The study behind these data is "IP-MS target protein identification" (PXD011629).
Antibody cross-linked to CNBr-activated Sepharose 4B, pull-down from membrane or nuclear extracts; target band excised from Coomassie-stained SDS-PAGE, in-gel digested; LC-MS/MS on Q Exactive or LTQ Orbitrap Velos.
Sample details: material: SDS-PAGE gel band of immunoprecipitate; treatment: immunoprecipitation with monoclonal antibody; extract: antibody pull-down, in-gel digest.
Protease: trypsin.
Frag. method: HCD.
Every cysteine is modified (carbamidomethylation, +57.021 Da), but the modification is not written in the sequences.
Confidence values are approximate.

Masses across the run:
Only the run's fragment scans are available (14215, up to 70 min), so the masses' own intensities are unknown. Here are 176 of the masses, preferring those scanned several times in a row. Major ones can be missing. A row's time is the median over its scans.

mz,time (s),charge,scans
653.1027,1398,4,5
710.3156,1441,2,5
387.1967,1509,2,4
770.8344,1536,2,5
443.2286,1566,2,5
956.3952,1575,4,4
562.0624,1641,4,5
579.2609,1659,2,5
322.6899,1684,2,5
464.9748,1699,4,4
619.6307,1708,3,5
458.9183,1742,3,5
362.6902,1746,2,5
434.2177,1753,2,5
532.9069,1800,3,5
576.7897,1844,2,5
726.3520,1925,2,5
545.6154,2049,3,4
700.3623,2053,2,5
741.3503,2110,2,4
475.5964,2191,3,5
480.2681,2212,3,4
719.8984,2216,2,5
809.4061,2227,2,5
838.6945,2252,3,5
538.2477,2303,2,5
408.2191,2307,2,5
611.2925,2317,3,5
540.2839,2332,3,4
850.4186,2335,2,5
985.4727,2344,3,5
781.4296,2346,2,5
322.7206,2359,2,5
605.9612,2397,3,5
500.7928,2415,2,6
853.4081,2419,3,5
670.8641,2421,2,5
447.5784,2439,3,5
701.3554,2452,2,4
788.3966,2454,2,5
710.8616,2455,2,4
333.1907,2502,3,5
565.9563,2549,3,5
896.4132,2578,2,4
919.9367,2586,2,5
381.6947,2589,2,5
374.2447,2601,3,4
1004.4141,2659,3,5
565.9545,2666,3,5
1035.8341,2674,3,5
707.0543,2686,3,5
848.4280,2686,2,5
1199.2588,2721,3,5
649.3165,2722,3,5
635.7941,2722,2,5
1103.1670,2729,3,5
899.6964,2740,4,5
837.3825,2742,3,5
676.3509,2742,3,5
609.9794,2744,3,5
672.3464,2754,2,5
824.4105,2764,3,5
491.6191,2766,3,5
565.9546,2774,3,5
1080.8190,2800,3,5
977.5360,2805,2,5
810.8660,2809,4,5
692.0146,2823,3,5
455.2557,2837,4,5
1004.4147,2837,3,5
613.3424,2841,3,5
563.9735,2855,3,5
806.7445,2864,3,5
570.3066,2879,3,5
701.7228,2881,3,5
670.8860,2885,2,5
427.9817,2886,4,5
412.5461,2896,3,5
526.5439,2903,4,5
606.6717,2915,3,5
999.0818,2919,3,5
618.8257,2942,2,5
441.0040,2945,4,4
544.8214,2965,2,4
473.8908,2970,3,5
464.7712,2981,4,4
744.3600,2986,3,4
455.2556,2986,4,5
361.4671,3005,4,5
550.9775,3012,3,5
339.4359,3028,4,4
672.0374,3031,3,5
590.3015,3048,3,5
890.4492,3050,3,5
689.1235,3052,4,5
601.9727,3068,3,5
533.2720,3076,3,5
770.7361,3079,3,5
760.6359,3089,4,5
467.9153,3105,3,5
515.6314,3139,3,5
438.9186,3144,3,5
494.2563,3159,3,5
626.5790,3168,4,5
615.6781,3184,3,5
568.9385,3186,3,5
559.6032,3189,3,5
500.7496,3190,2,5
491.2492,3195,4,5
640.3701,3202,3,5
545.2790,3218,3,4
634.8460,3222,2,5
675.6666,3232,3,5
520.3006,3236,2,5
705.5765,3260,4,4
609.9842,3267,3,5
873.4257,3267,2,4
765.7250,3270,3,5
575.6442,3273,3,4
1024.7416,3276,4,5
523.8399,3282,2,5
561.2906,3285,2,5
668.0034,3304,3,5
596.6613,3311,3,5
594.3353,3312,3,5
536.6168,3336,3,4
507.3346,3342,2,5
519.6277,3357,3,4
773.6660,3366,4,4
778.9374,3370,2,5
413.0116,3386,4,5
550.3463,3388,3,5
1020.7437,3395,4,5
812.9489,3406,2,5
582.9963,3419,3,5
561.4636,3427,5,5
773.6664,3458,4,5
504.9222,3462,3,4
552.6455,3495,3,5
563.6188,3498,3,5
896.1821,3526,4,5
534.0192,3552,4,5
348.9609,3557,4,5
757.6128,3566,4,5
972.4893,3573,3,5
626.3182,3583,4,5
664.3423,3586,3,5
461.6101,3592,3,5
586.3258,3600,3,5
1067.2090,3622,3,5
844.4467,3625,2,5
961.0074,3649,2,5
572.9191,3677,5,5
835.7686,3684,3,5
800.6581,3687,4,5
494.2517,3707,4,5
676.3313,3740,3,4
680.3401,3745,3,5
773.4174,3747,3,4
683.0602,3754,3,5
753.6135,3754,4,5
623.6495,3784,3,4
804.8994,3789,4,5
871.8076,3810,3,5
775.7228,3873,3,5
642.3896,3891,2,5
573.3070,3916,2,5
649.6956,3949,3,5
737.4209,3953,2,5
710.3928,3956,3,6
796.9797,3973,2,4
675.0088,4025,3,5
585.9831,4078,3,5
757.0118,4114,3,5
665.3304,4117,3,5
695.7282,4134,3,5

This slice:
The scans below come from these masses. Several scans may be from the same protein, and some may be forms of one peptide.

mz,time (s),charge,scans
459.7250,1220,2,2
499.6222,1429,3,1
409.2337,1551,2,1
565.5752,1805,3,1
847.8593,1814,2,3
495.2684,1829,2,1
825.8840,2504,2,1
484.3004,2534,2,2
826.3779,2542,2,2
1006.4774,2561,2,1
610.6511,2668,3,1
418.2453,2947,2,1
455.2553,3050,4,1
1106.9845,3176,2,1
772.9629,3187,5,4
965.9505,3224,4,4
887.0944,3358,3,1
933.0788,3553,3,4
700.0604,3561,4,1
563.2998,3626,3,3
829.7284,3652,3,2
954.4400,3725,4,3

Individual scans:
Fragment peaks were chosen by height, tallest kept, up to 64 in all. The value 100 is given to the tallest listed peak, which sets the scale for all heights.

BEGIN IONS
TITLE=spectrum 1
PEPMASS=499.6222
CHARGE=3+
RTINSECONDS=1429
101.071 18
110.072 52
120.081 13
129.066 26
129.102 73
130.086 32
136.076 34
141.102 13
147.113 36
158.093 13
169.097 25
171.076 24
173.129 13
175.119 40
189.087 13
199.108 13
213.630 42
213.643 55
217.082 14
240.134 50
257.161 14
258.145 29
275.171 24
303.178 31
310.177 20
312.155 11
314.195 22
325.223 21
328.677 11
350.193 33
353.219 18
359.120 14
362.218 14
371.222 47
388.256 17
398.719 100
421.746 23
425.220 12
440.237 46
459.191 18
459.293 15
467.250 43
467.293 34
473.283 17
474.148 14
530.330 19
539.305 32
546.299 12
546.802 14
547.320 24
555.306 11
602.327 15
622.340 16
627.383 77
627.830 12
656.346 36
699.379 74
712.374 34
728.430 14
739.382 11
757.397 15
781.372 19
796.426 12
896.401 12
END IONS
Fragment assignments:
101.071,a1
129.102,y1-18
130.086,y1-17
147.113,y1
240.134,internal PAA
257.161,y2-18
258.145,y2-17
275.171,y2
314.195,y6(2+)
328.677,b6(2+)
353.219,internal PAAI
388.256,y3
459.293,y4
530.330,y5
546.299,b11-18(2+)
546.802,b11-18(2+) M+1
555.306,b11(2+)
627.383,y6
656.346,b6
728.430,y7
First choice: QRGKGEITPAAIQK (99%)
From: Protein SSXT (SS18, Q15532, Homo sapiens)

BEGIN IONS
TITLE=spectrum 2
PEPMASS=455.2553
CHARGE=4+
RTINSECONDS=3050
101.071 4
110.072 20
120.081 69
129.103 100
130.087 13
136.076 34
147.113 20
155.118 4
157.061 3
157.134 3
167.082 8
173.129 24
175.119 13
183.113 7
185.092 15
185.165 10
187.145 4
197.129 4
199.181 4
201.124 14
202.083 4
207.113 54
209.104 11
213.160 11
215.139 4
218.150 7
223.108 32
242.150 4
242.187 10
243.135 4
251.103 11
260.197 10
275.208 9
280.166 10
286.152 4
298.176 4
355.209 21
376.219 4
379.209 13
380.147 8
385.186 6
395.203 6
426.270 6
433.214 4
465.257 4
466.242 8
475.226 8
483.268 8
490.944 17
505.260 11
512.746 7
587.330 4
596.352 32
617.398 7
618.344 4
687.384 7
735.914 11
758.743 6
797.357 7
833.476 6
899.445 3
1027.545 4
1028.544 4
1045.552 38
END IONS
Fragment assignments:
101.071,Imm-Q
120.081,Imm-F
129.103,y1-18
130.087,y1-17
147.113,y1
173.129,a2
183.113,b2-18
201.124,b2
275.208,y2
280.166,internal PSI-18
298.176,internal PSI
426.270,internal PSIK
466.242,y8-17(2+)
490.944,y13(3+)
587.330,y10(2+)
617.398,y5
687.384,y12(2+)
735.914,y13(2+)
833.476,y7
1027.545,y9-18
1028.544,y9-18 M+1
1045.552,y9
First choice: LSFPSIKPDTDQTLKK (99%)
From: Zinc finger protein ubi-d4 (DPF2, Q92785, Homo sapiens)

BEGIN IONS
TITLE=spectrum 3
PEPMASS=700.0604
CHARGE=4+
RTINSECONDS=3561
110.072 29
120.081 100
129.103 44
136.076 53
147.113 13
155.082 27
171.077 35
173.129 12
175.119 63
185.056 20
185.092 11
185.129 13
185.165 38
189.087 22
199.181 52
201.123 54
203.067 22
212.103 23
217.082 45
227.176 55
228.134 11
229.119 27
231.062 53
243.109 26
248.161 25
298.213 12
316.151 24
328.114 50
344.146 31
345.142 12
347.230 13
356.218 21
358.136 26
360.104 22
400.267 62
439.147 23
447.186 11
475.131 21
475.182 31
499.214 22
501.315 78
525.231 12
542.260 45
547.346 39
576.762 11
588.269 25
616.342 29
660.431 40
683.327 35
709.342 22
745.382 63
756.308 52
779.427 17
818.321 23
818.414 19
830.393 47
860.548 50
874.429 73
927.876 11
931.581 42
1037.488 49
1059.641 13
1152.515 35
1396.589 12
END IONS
Fragment assignments:
120.081,Imm-F
136.076,Imm-Y
175.119,y1
189.087,internal DT-28
199.181,a2
201.123,internal LD-28
203.067,internal DD-28
217.082,internal DT
227.176,b2
229.119,internal LD
231.062,internal DD
328.114,internal PDD
344.146,internal LDD
356.218,b3
360.104,internal DDE
400.267,y3
475.131,internal DDED
475.182,internal PDDF
501.315,y4
576.762,y9(2+)
588.269,internal PDDFL
616.342,y5
683.327,b6
745.382,y6
756.308,y12(2+)
830.393,b7
874.429,y7
927.876,y15(2+)
1037.488,y8
1152.515,y9
1396.589,y11
First choice: ILEPDDFLDDLDDEDYEEDTPKR (99%)
From: Zinc finger protein ubi-d4 (DPF2, Q92785, Homo sapiens)

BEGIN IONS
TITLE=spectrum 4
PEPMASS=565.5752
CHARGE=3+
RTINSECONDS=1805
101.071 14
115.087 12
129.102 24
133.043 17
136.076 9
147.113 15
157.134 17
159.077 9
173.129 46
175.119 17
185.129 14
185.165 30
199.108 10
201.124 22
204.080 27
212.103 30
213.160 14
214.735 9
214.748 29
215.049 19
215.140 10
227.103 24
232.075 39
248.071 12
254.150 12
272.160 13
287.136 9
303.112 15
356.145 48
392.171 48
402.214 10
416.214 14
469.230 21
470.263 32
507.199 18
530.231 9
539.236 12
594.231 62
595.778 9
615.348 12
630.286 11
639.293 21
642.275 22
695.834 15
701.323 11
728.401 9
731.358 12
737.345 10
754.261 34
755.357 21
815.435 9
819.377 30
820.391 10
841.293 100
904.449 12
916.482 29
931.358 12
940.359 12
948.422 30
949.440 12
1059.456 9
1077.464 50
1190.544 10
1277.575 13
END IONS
Fragment assignments:
101.071,Imm-Q
133.043,Imm-C(cam)
159.077,b2
175.119,y1
287.136,b3
356.145,internal PEE
392.171,y3
469.230,internal PEEL
507.199,y4
594.231,y5
642.275,b6
737.345,b7-18
754.261,y6
755.357,b7
841.293,y7
940.359,y8
First choice: TGQPEELVSCSDCGR (99%)
From: Zinc finger protein ubi-d4 (DPF2, Q92785, Homo sapiens)

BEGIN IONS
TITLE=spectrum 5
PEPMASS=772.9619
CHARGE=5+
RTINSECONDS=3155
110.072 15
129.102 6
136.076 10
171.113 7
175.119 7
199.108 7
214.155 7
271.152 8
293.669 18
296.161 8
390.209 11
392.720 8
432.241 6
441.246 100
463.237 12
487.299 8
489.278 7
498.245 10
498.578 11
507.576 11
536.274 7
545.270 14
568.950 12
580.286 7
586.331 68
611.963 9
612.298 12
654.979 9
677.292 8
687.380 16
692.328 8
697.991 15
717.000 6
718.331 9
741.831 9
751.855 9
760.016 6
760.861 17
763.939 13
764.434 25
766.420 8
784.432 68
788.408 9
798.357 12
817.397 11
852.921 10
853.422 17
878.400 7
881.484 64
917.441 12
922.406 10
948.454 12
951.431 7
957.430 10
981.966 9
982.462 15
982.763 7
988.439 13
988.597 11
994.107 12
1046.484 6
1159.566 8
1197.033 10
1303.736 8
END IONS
Fragment assignments:
110.072,Imm-H
136.076,Imm-Y
171.113,internal GL
175.119,y1
199.108,internal PT
271.152,b2
293.669,y5(2+)
296.161,internal PPT
390.209,y3
392.720,y7(2+)
432.241,y8-18(2+)
441.246,y8(2+)
463.237,b8(2+)
489.278,y4
507.576,b13(3+)
545.270,b14(3+)
568.950,b15(3+)
580.286,b10(2+)
586.331,y5
611.963,b16(3+)
612.298,b16(3+) M+1
654.979,b17(3+)
687.380,y6
692.328,b12(2+)
697.991,b18(3+)
717.000,b19(3+)
751.855,b13-18(2+)
760.016,b20(3+)
760.861,b13(2+)
766.420,y7-18
784.432,y7
788.408,b7
798.357,b21(3+)
817.397,b14(2+)
852.921,b15(2+)
853.422,b15(2+) M+1
881.484,y8
917.441,b16(2+)
922.406,b24(3+)
951.431,b25(3+)
981.966,b17(2+)
982.462,b17(2+) M+1
994.107,b26(3+)
1046.484,b18(2+)
1159.566,b10
1197.033,b21(2+)
First choice: NRPGLSYHYAHSHLAEEEGEDKEDSQPPTPVSQR (99%)
From: Zinc finger protein ubi-d4 (DPF2, Q92785, Homo sapiens)

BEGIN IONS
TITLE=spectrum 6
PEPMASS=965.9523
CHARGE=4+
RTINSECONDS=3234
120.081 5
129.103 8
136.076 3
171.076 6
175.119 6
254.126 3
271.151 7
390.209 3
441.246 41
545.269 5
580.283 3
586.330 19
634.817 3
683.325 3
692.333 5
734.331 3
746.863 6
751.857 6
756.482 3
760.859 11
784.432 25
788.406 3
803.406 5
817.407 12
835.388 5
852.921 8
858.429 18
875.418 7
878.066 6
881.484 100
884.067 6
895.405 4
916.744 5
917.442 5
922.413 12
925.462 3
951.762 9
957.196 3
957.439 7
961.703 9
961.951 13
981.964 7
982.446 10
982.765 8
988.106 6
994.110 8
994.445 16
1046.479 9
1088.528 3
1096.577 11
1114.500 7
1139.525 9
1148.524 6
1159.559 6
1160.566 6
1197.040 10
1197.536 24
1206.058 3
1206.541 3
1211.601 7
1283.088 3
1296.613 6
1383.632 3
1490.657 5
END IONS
Same neutral mass as scan 5, at another charge. Recurring here: that scan's b24(3+), b26(3+), y1, y3, y5, y7, y8 and y8(2+).
Fragment assignments:
136.076,Imm-Y
175.119,y1
254.126,b2-17
271.151,b2
390.209,y3
441.246,y8(2+)
545.269,b14(3+)
580.283,b10(2+)
586.330,y5
683.325,b12-18(2+)
692.333,b12(2+)
751.857,b13-18(2+)
760.859,b13(2+)
784.432,y7
788.406,b7
817.407,b14(2+)
852.921,b15(2+)
881.484,y8
884.067,b23(3+)
917.442,b16(2+)
922.413,b24(3+)
925.462,b8
961.703,p-17(4+)
961.951,p-17(4+) M+1
981.964,b17(2+)
994.110,b26(3+)
994.445,b26(3+) M+1
1046.479,b18(2+)
1088.528,b9
1096.577,y10
1114.500,y20(2+)
1139.525,b20(2+)
1159.559,b10
1160.566,b10 M+1
1197.040,b21(2+)
1197.536,b21(2+) M+1
1211.601,y11
1283.088,y23(2+)
1296.613,b11
1490.657,b26(2+)
First choice: NRPGLSYHYAHSHLAEEEGEDKEDSQPPTPVSQR (99%)
From: Zinc finger protein ubi-d4 (DPF2, Q92785, Homo sapiens)

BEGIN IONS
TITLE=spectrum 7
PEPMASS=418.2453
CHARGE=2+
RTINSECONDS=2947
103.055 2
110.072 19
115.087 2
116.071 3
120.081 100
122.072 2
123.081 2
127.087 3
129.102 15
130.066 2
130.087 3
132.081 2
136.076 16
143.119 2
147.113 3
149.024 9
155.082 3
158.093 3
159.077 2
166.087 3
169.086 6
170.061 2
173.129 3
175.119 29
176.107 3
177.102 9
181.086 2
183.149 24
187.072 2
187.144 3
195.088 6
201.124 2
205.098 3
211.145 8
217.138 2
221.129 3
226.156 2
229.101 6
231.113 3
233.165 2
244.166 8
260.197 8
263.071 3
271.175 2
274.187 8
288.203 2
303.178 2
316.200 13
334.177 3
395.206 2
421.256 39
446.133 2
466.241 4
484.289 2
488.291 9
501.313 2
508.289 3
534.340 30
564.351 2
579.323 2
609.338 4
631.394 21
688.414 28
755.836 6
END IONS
Fragment assignments:
120.081,Imm-F
127.087,internal GP-28
155.082,internal GP
158.093,y1-17
175.119,y1
177.102,a2
183.149,internal PL-28
205.098,b2
211.145,internal PL
274.187,y2
316.200,y5(2+)
421.256,y3
534.340,y4
631.394,y5
688.414,y6
First choice: FGPLFVR (99%)
From: Pentatricopeptide repeat-containing protein 2, mitochondrial (PTCD2, Q8WV60, Homo sapiens)

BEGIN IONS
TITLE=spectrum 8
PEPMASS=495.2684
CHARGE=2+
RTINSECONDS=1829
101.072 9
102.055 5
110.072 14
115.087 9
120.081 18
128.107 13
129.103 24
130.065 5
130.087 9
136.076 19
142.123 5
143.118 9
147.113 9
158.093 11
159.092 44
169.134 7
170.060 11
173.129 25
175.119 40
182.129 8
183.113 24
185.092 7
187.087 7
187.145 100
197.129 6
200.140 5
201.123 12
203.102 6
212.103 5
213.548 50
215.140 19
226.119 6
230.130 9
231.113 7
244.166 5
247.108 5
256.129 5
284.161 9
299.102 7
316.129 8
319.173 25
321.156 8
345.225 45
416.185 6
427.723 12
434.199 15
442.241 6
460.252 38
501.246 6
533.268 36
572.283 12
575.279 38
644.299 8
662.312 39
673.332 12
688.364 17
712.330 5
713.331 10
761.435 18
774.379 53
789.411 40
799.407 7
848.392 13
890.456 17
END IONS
Fragment assignments:
158.093,y1-17
173.129,a2
175.119,y1
183.113,b2-18
201.123,b2
284.161,b3-18
345.225,y3
442.241,y4-18
460.252,y4
575.279,y5
688.364,y6
789.411,y7
890.456,y8
First choice: VTTLDN(deam)GLR (99%)
From: Mitochondrial-processing peptidase subunit alpha (PMPCA, Q10713, Homo sapiens)

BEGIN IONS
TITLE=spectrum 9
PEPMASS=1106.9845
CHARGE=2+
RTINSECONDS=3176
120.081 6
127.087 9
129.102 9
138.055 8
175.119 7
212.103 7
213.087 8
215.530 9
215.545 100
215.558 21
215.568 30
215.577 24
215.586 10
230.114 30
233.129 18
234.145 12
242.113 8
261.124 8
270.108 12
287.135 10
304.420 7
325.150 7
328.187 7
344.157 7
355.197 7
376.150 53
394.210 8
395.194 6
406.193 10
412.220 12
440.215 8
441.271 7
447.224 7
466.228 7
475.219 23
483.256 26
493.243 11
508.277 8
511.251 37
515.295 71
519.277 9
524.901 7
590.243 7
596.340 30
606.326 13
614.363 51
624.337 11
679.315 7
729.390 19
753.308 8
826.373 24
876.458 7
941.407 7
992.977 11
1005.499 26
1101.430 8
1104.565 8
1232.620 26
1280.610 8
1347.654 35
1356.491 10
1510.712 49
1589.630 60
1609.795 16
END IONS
Fragment assignments:
120.081,Imm-F
127.087,a2
129.102,y1-18
234.145,y2
242.113,a3
270.108,b3
406.193,y4
412.220,a5
440.215,b5
483.256,a6
493.243,b6-18
511.251,b6
519.277,y5
596.340,a7
606.326,b7-18
624.337,b7
679.315,y6
826.373,y7
941.407,y8
1101.430,y9
1589.630,y13
First choice: GPDGLALPNNYCDFCLGDSK (99%)
From: Zinc finger protein ubi-d4 (DPF2, Q92785, Homo sapiens)
Likely co-fragmented peptide: TQPYDVYDQVEFDVPVGSR/2 at m/z 1107.52, with y1 175.119, b2 230.114, y5 515.295, y6 614.363, y7 729.390, y8 876.458, y9 1005.499, y10 1104.565, y11 1232.620, y12 1347.654, y13 1510.712, y14 1609.795

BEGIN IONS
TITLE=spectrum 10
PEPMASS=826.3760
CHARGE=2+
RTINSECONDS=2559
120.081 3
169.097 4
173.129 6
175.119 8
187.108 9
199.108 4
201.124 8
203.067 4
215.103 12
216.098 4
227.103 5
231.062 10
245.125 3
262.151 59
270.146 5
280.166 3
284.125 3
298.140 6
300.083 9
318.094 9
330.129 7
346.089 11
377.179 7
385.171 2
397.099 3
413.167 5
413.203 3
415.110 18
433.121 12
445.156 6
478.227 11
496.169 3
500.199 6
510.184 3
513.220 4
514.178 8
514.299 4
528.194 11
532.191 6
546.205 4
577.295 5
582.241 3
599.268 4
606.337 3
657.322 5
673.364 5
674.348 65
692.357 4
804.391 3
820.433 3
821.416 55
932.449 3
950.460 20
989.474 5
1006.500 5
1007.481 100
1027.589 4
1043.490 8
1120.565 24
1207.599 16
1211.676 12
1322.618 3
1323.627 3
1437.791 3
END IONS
Fragment assignments:
120.081,Imm-F
173.129,internal SL-28
175.119,y1
187.108,a2
201.124,internal SL
203.067,internal DS
215.103,b2
231.062,internal DD
245.125,y2-17
262.151,y2
300.083,internal DDS-18
318.094,internal DDS
330.129,b3
346.089,internal DDD
377.179,y3
413.203,internal PVTN(deam)
433.121,internal DDDS
445.156,b4
478.227,y4
514.178,b5-18
532.191,b5
577.295,y5
657.322,y6-17
674.348,y6
804.391,y7-17
821.416,y7
932.449,y8-18
950.460,y8
989.474,y9-18
1007.481,y9
1120.565,y10
1207.599,y11
1322.618,y12
1323.627,y12 M+1
First choice: VDDDSLGEFPVTN(deam)SR (99%)
From: Zinc finger protein ubi-d4 (DPF2, Q92785, Homo sapiens)

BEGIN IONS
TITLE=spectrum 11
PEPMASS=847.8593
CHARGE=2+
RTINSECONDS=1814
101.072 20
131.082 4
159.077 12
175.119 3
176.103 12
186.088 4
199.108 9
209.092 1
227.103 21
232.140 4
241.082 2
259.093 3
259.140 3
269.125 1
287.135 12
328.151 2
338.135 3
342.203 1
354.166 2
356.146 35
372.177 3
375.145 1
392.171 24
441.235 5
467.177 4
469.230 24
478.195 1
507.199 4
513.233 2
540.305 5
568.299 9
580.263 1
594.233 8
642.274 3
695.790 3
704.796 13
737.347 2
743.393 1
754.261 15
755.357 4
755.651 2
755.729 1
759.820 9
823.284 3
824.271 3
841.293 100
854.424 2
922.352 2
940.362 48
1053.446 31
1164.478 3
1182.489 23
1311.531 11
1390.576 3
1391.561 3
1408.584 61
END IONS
Same neutral mass as scan 4, in a different charge state and at about the same time. The peaks in common include that scan's b7, y1, y3, y4, y5, y6, y7 and y8.
Fragment assignments:
101.072,Imm-Q
131.082,a2
159.077,b2
175.119,y1
186.088,internal GQ
199.108,internal PE-28
209.092,internal PE-18
227.103,internal PE
232.140,y2
241.082,internal EE-18
259.093,internal EE
259.140,a3
269.125,b3-18
287.135,b3
338.135,internal PEE-18
342.203,internal ELV
354.166,internal EEL-18
356.146,internal PEE
372.177,internal EEL
375.145,y3-17
392.171,y3
469.230,internal PEEL
507.199,y4
513.233,b5
568.299,internal PEELV
594.233,y5
642.274,b6
695.790,y12-18(2+)
704.796,y12(2+)
737.347,b7-18
754.261,y6
755.357,b7
759.820,y13-18(2+)
823.284,y7-18
824.271,y7-17
841.293,y7
854.424,b8
922.352,y8-18
940.362,y8
1053.446,y9
1164.478,y10-18
1182.489,y10
1311.531,y11
1390.576,y12-18
1391.561,y12-17
1408.584,y12
First choice: TGQPEELVSCSDCGR (99%)
From: Zinc finger protein ubi-d4 (DPF2, Q92785, Homo sapiens)

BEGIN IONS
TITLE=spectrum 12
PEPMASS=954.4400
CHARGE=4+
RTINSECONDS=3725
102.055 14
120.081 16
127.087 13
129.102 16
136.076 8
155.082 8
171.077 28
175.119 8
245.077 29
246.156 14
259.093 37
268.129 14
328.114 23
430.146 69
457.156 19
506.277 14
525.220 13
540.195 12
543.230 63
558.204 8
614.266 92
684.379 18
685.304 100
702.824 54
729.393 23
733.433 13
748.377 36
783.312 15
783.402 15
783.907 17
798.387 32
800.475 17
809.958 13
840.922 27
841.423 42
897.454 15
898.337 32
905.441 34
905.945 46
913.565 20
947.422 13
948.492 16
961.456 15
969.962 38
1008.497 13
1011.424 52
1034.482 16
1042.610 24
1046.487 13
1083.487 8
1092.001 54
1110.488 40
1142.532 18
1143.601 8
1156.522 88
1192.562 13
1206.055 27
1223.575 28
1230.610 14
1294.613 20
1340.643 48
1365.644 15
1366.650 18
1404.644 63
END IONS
Fragment assignments:
102.055,Imm-E
120.081,Imm-F
175.119,y1
246.156,y2
328.114,internal PDD
457.156,internal PDDE
506.277,y4
558.204,internal PDDET
684.379,y6-64
702.824,y12(2+)
748.377,y6
783.402,b13(2+)
783.907,b13(2+) M+1
800.475,b7
840.922,b14(2+)
841.423,b14(2+) M+1
905.441,b15(2+)
905.945,b15(2+) M+1
913.565,b8
948.492,y8
961.456,b16-17(2+)
969.962,b16(2+)
1034.482,b17(2+)
1042.610,b9
1083.487,b18-17(2+)
1092.001,b18(2+)
1156.522,b19(2+)
1192.562,y10
1206.055,b20(2+)
1340.643,y12-64
1404.644,y12
First choice: RAFLQAILEHEEQDEEEDEVPDDETVNQM(ox)IAR (99%)
From: Isoform 2 of SWI/SNF-related matrix-associated actin-dependent regulator of chromatin subfamily A member 4 (SMARCA4, P51532-2, Homo sapiens) (or a close relative)

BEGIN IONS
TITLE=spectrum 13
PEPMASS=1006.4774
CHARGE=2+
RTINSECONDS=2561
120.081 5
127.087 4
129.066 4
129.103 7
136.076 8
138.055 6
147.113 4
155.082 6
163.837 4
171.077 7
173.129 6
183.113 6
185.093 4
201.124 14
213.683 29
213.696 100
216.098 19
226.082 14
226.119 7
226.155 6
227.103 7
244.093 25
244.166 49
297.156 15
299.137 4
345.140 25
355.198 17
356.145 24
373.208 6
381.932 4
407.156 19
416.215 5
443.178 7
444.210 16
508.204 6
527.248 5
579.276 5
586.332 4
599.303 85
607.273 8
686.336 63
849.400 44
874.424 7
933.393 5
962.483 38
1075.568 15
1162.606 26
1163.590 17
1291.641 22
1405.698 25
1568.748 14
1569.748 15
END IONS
Fragment assignments:
129.103,y1-18
136.076,Imm-Y
147.113,y1
173.129,a2
183.113,b2-18
185.093,internal SP
201.124,b2
216.098,internal TN
226.082,internal NE-18
226.155,y2-18
227.103,internal PE
244.093,internal NE
244.166,y2
297.156,b3-18
345.140,internal TNE
355.198,y3-18
356.145,internal PEE
373.208,y3
407.156,internal NEY
416.215,a4
443.178,internal SPEE
444.210,b4
508.204,internal TNEY
579.276,a5
599.303,y5
607.273,b5
686.336,y6
849.400,y7
962.483,y8
1075.568,y9
1162.606,y10
1291.641,y11
1405.698,y12
1568.748,y13
1569.748,y13 M+1
First choice: VTNEYNESLLYSPEEPK (99%)
From: NAD kinase 2, mitochondrial (NADK2, Q4G0N4, Homo sapiens)

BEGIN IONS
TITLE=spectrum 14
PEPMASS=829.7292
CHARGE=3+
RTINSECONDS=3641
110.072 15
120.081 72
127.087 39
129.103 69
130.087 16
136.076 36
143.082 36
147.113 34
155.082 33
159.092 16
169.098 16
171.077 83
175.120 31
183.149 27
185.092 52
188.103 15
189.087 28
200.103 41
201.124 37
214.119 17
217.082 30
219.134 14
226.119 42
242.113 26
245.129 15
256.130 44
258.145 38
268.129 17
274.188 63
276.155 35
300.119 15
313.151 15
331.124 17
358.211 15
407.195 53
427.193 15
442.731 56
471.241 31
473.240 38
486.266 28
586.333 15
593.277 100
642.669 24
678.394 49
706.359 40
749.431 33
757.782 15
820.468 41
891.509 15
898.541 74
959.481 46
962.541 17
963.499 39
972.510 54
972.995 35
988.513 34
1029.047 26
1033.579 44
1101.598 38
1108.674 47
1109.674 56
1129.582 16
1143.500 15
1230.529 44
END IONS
Fragment assignments:
120.081,Imm-F
129.103,y1-18
130.087,y1-17
136.076,Imm-Y
147.113,y1
159.092,Imm-W
183.149,a2
258.145,y2-18
276.155,y2
331.124,internal DSQ
358.211,b3
407.195,y3
473.240,internal PFLD
586.333,b5
593.277,y4
706.359,y5
959.481,b9
1101.598,a11
1129.582,b11
1143.500,y8
1230.529,y9
First choice: LPFLDSQTGVAQSNCYIWMEK (99%)
From: Zinc finger protein ubi-d4 (DPF2, Q92785, Homo sapiens)

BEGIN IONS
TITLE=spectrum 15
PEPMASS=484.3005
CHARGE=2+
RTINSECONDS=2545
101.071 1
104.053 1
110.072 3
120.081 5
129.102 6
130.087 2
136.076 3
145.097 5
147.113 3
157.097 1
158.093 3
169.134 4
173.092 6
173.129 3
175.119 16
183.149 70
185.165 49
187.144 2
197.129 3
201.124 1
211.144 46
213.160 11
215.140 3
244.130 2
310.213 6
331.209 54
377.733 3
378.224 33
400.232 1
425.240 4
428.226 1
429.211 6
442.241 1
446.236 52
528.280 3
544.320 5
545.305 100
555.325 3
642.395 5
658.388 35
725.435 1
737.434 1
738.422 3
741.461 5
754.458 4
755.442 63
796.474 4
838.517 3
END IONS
Fragment assignments:
101.071,Imm-Q
158.093,y1-17
175.119,y1
183.149,internal IP-28
185.165,a2
211.144,internal IP
213.160,b2
310.213,b3
378.224,y6(2+)
528.280,y4-17
545.305,y4
658.388,y5
737.434,y6-18
738.422,y6-17
755.442,y6
First choice: VIPLELQR (95%)
From: Ubiquitin carboxyl-terminal hydrolase 40 (usp40, F1Q7D2, Danio rerio)

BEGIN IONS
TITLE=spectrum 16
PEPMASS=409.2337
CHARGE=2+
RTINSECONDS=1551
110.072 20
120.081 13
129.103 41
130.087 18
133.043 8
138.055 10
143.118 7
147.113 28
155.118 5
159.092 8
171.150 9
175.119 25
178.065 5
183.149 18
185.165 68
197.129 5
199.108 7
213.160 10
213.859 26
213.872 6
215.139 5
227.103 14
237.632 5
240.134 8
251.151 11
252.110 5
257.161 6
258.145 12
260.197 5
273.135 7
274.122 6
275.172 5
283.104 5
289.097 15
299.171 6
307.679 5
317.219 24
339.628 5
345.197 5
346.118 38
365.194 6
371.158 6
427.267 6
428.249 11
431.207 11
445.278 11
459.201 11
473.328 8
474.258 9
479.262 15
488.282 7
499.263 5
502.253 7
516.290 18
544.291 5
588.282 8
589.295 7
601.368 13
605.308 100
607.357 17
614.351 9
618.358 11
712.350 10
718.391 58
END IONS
Fragment assignments:
129.103,y1-18
130.087,y1-17
133.043,Imm-C(cam)
147.113,y1
185.165,a2
213.160,b2
260.197,y2
299.171,internal QGL
317.219,y3
345.197,a3
346.118,internal CQG
427.267,y4-18
428.249,y4-17
445.278,y4
459.201,internal LCQG
588.282,y5-17
605.308,y5
718.391,y6
First choice: VLCQGLK (99%)
From: Ribonuclease inhibitor (RNH1, P13489, Homo sapiens)

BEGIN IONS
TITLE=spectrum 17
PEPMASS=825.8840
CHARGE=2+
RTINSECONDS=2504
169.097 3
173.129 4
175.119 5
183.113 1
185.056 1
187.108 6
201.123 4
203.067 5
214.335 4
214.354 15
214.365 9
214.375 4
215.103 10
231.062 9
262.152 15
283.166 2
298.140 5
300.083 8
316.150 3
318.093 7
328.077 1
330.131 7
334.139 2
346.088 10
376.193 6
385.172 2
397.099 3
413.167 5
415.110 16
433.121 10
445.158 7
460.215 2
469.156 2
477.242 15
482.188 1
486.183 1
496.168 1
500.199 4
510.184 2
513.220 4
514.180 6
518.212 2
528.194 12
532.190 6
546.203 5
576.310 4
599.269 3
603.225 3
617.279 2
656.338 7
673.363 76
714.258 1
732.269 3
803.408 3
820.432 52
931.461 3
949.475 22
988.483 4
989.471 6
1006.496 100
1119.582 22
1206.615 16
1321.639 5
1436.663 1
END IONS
Relative to scan 10, this peptide measures about 0.98 Da lighter. Shared peaks include scan 10's b2, b3, b4, b5, y1 and y2. Shifted by that mass: that scan's y3 to 376.193, y4 to 477.242, y5 to 576.310, y6 to 673.363, y7 to 820.432.
Fragment assignments:
173.129,internal SL-28
175.119,y1
183.113,internal SL-18
185.056,internal DS-18
187.108,a2
201.123,internal SL
203.067,internal DS
215.103,b2
231.062,internal DD
262.152,y2
298.140,internal DSL-18
300.083,internal DDS-18
316.150,internal DSL
318.093,internal DDS
330.131,b3
334.139,internal GEF
346.088,internal DDD
376.193,y3
433.121,internal DDDS
445.158,b4
460.215,y4-17
477.242,y4
514.180,b5-18
532.190,b5
576.310,y5
656.338,y6-17
673.363,y6
803.408,y7-17
820.432,y7
931.461,y8-18
949.475,y8
988.483,y9-18
989.471,y9-17
1006.496,y9
1119.582,y10
1206.615,y11
1321.639,y12
1436.663,y13
First choice: VDDDSLGEFPVTNSR (99%)
From: Zinc finger protein ubi-d4 (DPF2, Q92785, Homo sapiens)

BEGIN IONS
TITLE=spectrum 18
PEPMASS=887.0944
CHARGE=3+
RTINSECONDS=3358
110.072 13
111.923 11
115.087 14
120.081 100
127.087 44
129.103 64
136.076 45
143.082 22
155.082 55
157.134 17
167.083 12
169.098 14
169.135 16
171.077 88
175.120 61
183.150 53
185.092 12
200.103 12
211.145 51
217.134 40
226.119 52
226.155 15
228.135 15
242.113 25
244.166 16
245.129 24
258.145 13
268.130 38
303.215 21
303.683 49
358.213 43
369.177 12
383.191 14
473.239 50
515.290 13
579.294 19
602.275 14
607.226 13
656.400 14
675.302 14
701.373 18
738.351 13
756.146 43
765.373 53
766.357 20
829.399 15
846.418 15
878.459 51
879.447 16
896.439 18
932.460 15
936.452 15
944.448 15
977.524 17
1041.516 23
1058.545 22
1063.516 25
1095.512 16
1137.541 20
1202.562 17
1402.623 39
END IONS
Against scan 14, this peptide measures about 172.10 Da heavier. The peaks in common include that scan's b3. Shifted by that mass: that scan's y3 to 579.294 (y4 here), y4 to 765.373 (y5 here), y5 to 878.459 (y6 here), y9 to 1402.623 (y10 here).
Fragment assignments:
120.081,Imm-F
136.076,Imm-Y
175.120,y1
183.150,a2
211.145,b2
228.135,internal GVA
258.145,internal TGV
303.215,y2
358.213,b3
383.191,y5(2+)
473.239,internal PFLD
579.294,y4
701.373,y5-64
765.373,y5
878.459,y6
977.524,y7-64
1041.516,y7
1058.545,b10
1402.623,y10
First choice: LPFLDSQTGVAQSNCYIWM(ox)EKR (90%)
From: Zinc finger protein ubi-d4 (DPF2, Q92785, Homo sapiens)

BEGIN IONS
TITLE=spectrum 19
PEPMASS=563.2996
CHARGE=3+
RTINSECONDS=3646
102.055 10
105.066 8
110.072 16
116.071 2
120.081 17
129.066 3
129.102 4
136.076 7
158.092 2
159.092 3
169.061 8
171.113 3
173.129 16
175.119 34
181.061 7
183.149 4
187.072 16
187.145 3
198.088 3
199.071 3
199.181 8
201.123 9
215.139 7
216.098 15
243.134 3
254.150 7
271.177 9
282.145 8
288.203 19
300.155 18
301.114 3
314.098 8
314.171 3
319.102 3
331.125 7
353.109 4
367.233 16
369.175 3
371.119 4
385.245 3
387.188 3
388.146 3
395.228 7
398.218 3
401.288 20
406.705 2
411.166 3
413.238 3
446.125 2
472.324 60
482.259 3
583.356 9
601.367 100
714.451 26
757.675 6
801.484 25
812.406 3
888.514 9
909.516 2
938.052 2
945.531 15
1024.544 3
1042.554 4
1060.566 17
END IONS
Fragment assignments:
102.055,a1
158.092,y1-17
169.061,b2-18
171.113,internal GL
173.129,internal IS-28
175.119,y1
187.072,b2
198.088,internal SQ-18
201.123,internal IS
215.139,internal LE-28
216.098,internal SQ
243.134,internal LE
271.177,y2-17
282.145,b3-18
288.203,y2
300.155,b3
301.114,internal QDG
314.171,internal LEA
331.125,internal SQD
385.245,a4
388.146,internal SQDG
395.228,b4-18
401.288,y3
413.238,b4
472.324,y4
482.259,b5-18
583.356,y5-18
601.367,y5
714.451,y6
801.484,y7
888.514,y8
945.531,y9
1042.554,y10-18
1060.566,y10
First choice: EGLISQDGSSLEALLR (99%)
From: Zinc finger protein ubi-d4 (DPF2, Q92785, Homo sapiens)

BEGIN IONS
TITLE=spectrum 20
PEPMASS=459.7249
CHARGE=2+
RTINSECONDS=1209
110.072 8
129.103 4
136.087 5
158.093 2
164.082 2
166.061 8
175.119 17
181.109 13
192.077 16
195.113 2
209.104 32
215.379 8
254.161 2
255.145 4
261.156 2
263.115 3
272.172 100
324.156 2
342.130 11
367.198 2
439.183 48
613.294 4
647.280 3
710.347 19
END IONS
Fragment assignments:
110.072,Imm-H
158.093,y1-17
175.119,y1
181.109,a2
195.113,internal PP
209.104,b2
254.161,y2-18
255.145,y2-17
272.172,y2
324.156,internal PPE
342.130,internal PED
439.183,internal PPED
613.294,y5
647.280,b6
710.347,y6
First choice: AHPPEDPR (99%)
From: Zinc finger protein ubi-d4 (DPF2, Q92785, Homo sapiens)

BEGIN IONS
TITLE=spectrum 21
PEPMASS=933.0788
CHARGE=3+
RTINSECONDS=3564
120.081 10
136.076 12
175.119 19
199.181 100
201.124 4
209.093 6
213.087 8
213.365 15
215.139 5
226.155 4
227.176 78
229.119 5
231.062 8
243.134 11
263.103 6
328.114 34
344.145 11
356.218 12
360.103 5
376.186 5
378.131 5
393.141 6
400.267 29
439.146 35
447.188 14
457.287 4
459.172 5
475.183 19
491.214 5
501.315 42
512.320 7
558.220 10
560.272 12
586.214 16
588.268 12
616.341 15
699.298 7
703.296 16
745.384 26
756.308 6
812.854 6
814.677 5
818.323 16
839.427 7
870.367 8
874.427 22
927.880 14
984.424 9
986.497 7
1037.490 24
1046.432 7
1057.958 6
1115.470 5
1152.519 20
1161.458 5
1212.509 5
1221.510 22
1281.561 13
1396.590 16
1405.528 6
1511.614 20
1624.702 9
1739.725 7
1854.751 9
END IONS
The same neutral mass as scan 3, in a different charge state and at about the same time. Recurring here: that scan's y5, y6, y7, y8, y9, y11, y12(2+) and y15(2+).
Fragment assignments:
120.081,Imm-F
136.076,Imm-Y
175.119,y1
199.181,a2
201.124,internal LD-28
213.087,internal PD
215.139,internal LE-28
226.155,internal PK
227.176,b2
229.119,internal LD
231.062,internal DD
243.134,internal LE
263.103,internal DF
328.114,internal PDD
344.145,internal LDD
356.218,b3
360.103,internal DDE
376.186,internal DFL
378.131,internal DDF
400.267,y3
459.172,internal DDLD
475.183,internal PDDF
491.214,internal DDFL
501.315,y4
588.268,internal PDDFL
616.341,y5
703.296,internal PDDFLD
745.384,y6
756.308,y12(2+)
812.854,y13(2+)
814.677,y20(3+)
870.367,y14(2+)
874.427,y7
927.880,y15(2+)
984.424,y16(2+)
1037.490,y8
1057.958,y17(2+)
1115.470,y18(2+)
1152.519,y9
1212.509,y20-18(2+)
1221.510,y20(2+)
1281.561,y10
1396.590,y11
1511.614,y12
1624.702,y13
1739.725,y14
1854.751,y15
First choice: ILEPDDFLDDLDDEDYEEDTPKR (99%)
From: Zinc finger protein ubi-d4 (DPF2, Q92785, Homo sapiens)

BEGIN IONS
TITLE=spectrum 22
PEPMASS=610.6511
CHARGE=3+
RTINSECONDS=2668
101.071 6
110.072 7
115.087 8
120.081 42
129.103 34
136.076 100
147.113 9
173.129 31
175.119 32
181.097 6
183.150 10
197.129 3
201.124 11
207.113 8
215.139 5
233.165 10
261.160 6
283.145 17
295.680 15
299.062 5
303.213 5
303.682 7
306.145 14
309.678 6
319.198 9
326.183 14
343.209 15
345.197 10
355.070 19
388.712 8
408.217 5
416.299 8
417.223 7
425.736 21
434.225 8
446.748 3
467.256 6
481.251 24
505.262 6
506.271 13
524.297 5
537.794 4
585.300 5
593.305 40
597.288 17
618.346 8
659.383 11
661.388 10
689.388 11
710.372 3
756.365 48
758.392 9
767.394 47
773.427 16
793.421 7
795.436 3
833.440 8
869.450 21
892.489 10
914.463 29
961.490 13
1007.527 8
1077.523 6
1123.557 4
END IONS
Fragment assignments:
101.071,Imm-Q
110.072,Imm-H
136.076,Imm-Y
175.119,y1
309.678,b6(2+)
326.183,y3-17
343.209,y3
345.197,b7(2+)
388.712,b8(2+)
408.217,b9-18(2+)
417.223,b9(2+)
481.251,b10(2+)
505.262,b5
506.271,y4
537.794,b11(2+)
593.305,y5
618.346,b6
661.388,a7
689.388,b7
756.365,y6
833.440,b9
869.450,y7
961.490,b10
1123.557,y10-18
First choice: HRGPGLASGQLYSYPAR (99%)
From: Zinc finger protein ubi-d4 (DPF2, Q92785, Homo sapiens)
Likely co-fragmented peptide: AAYFGIYDTAK/2 at m/z 610.30, with y1 147.113, b3 306.145, y3 319.198, y4 434.225, y5 597.288, y6 710.372, y7 767.394, y8 914.463, y9 1077.523

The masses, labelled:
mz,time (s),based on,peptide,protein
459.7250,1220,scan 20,AHPPEDPR,DPF2
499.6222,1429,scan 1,QRGKGEITPAAIQK,SS18
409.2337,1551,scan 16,VLCQGLK,RNH1
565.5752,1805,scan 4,TGQPEELVSCSDCGR,DPF2
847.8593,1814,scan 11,TGQPEELVSCSDCGR,DPF2
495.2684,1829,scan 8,VTTLDN(deam)GLR,PMPCA
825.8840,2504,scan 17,VDDDSLGEFPVTNSR,DPF2
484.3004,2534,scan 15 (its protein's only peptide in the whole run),VIPLELQR,usp40 (rests on one peptide)
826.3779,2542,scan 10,VDDDSLGEFPVTN(deam)SR,DPF2
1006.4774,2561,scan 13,VTNEYNESLLYSPEEPK,NADK2
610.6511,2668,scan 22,HRGPGLASGQLYSYPAR,DPF2
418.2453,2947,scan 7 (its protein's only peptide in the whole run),FGPLFVR,PTCD2 (rests on one peptide)
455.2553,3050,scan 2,LSFPSIKPDTDQTLKK,DPF2
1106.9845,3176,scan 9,GPDGLALPNNYCDFCLGDSK,DPF2
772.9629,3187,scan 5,NRPGLSYHYAHSHLAEEEGEDKEDSQPPTPVSQR,DPF2
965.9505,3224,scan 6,NRPGLSYHYAHSHLAEEEGEDKEDSQPPTPVSQR,DPF2
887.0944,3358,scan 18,LPFLDSQTGVAQSNCYIWM(ox)EKR,DPF2
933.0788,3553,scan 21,ILEPDDFLDDLDDEDYEEDTPKR,DPF2
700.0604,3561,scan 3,ILEPDDFLDDLDDEDYEEDTPKR,DPF2
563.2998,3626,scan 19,EGLISQDGSSLEALLR,DPF2
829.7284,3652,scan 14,LPFLDSQTGVAQSNCYIWMEK,DPF2
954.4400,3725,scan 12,RAFLQAILEHEEQDEEEDEVPDDETVNQM(ox)IAR,SMARCA4 (or a close relative)

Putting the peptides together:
- Scans 2, 3, 4, 5, 6, 9, 10, 11, 14, 17, 18, 19, 20, 21 and 22: 11 peptides of Zinc finger protein ubi-d4 (DPF2, Q92785, Homo sapiens). These scans cover residues 39-77, 85-124, 138-152, 157-179, 220-253, 262-281 and 286-300 of its 391 residues.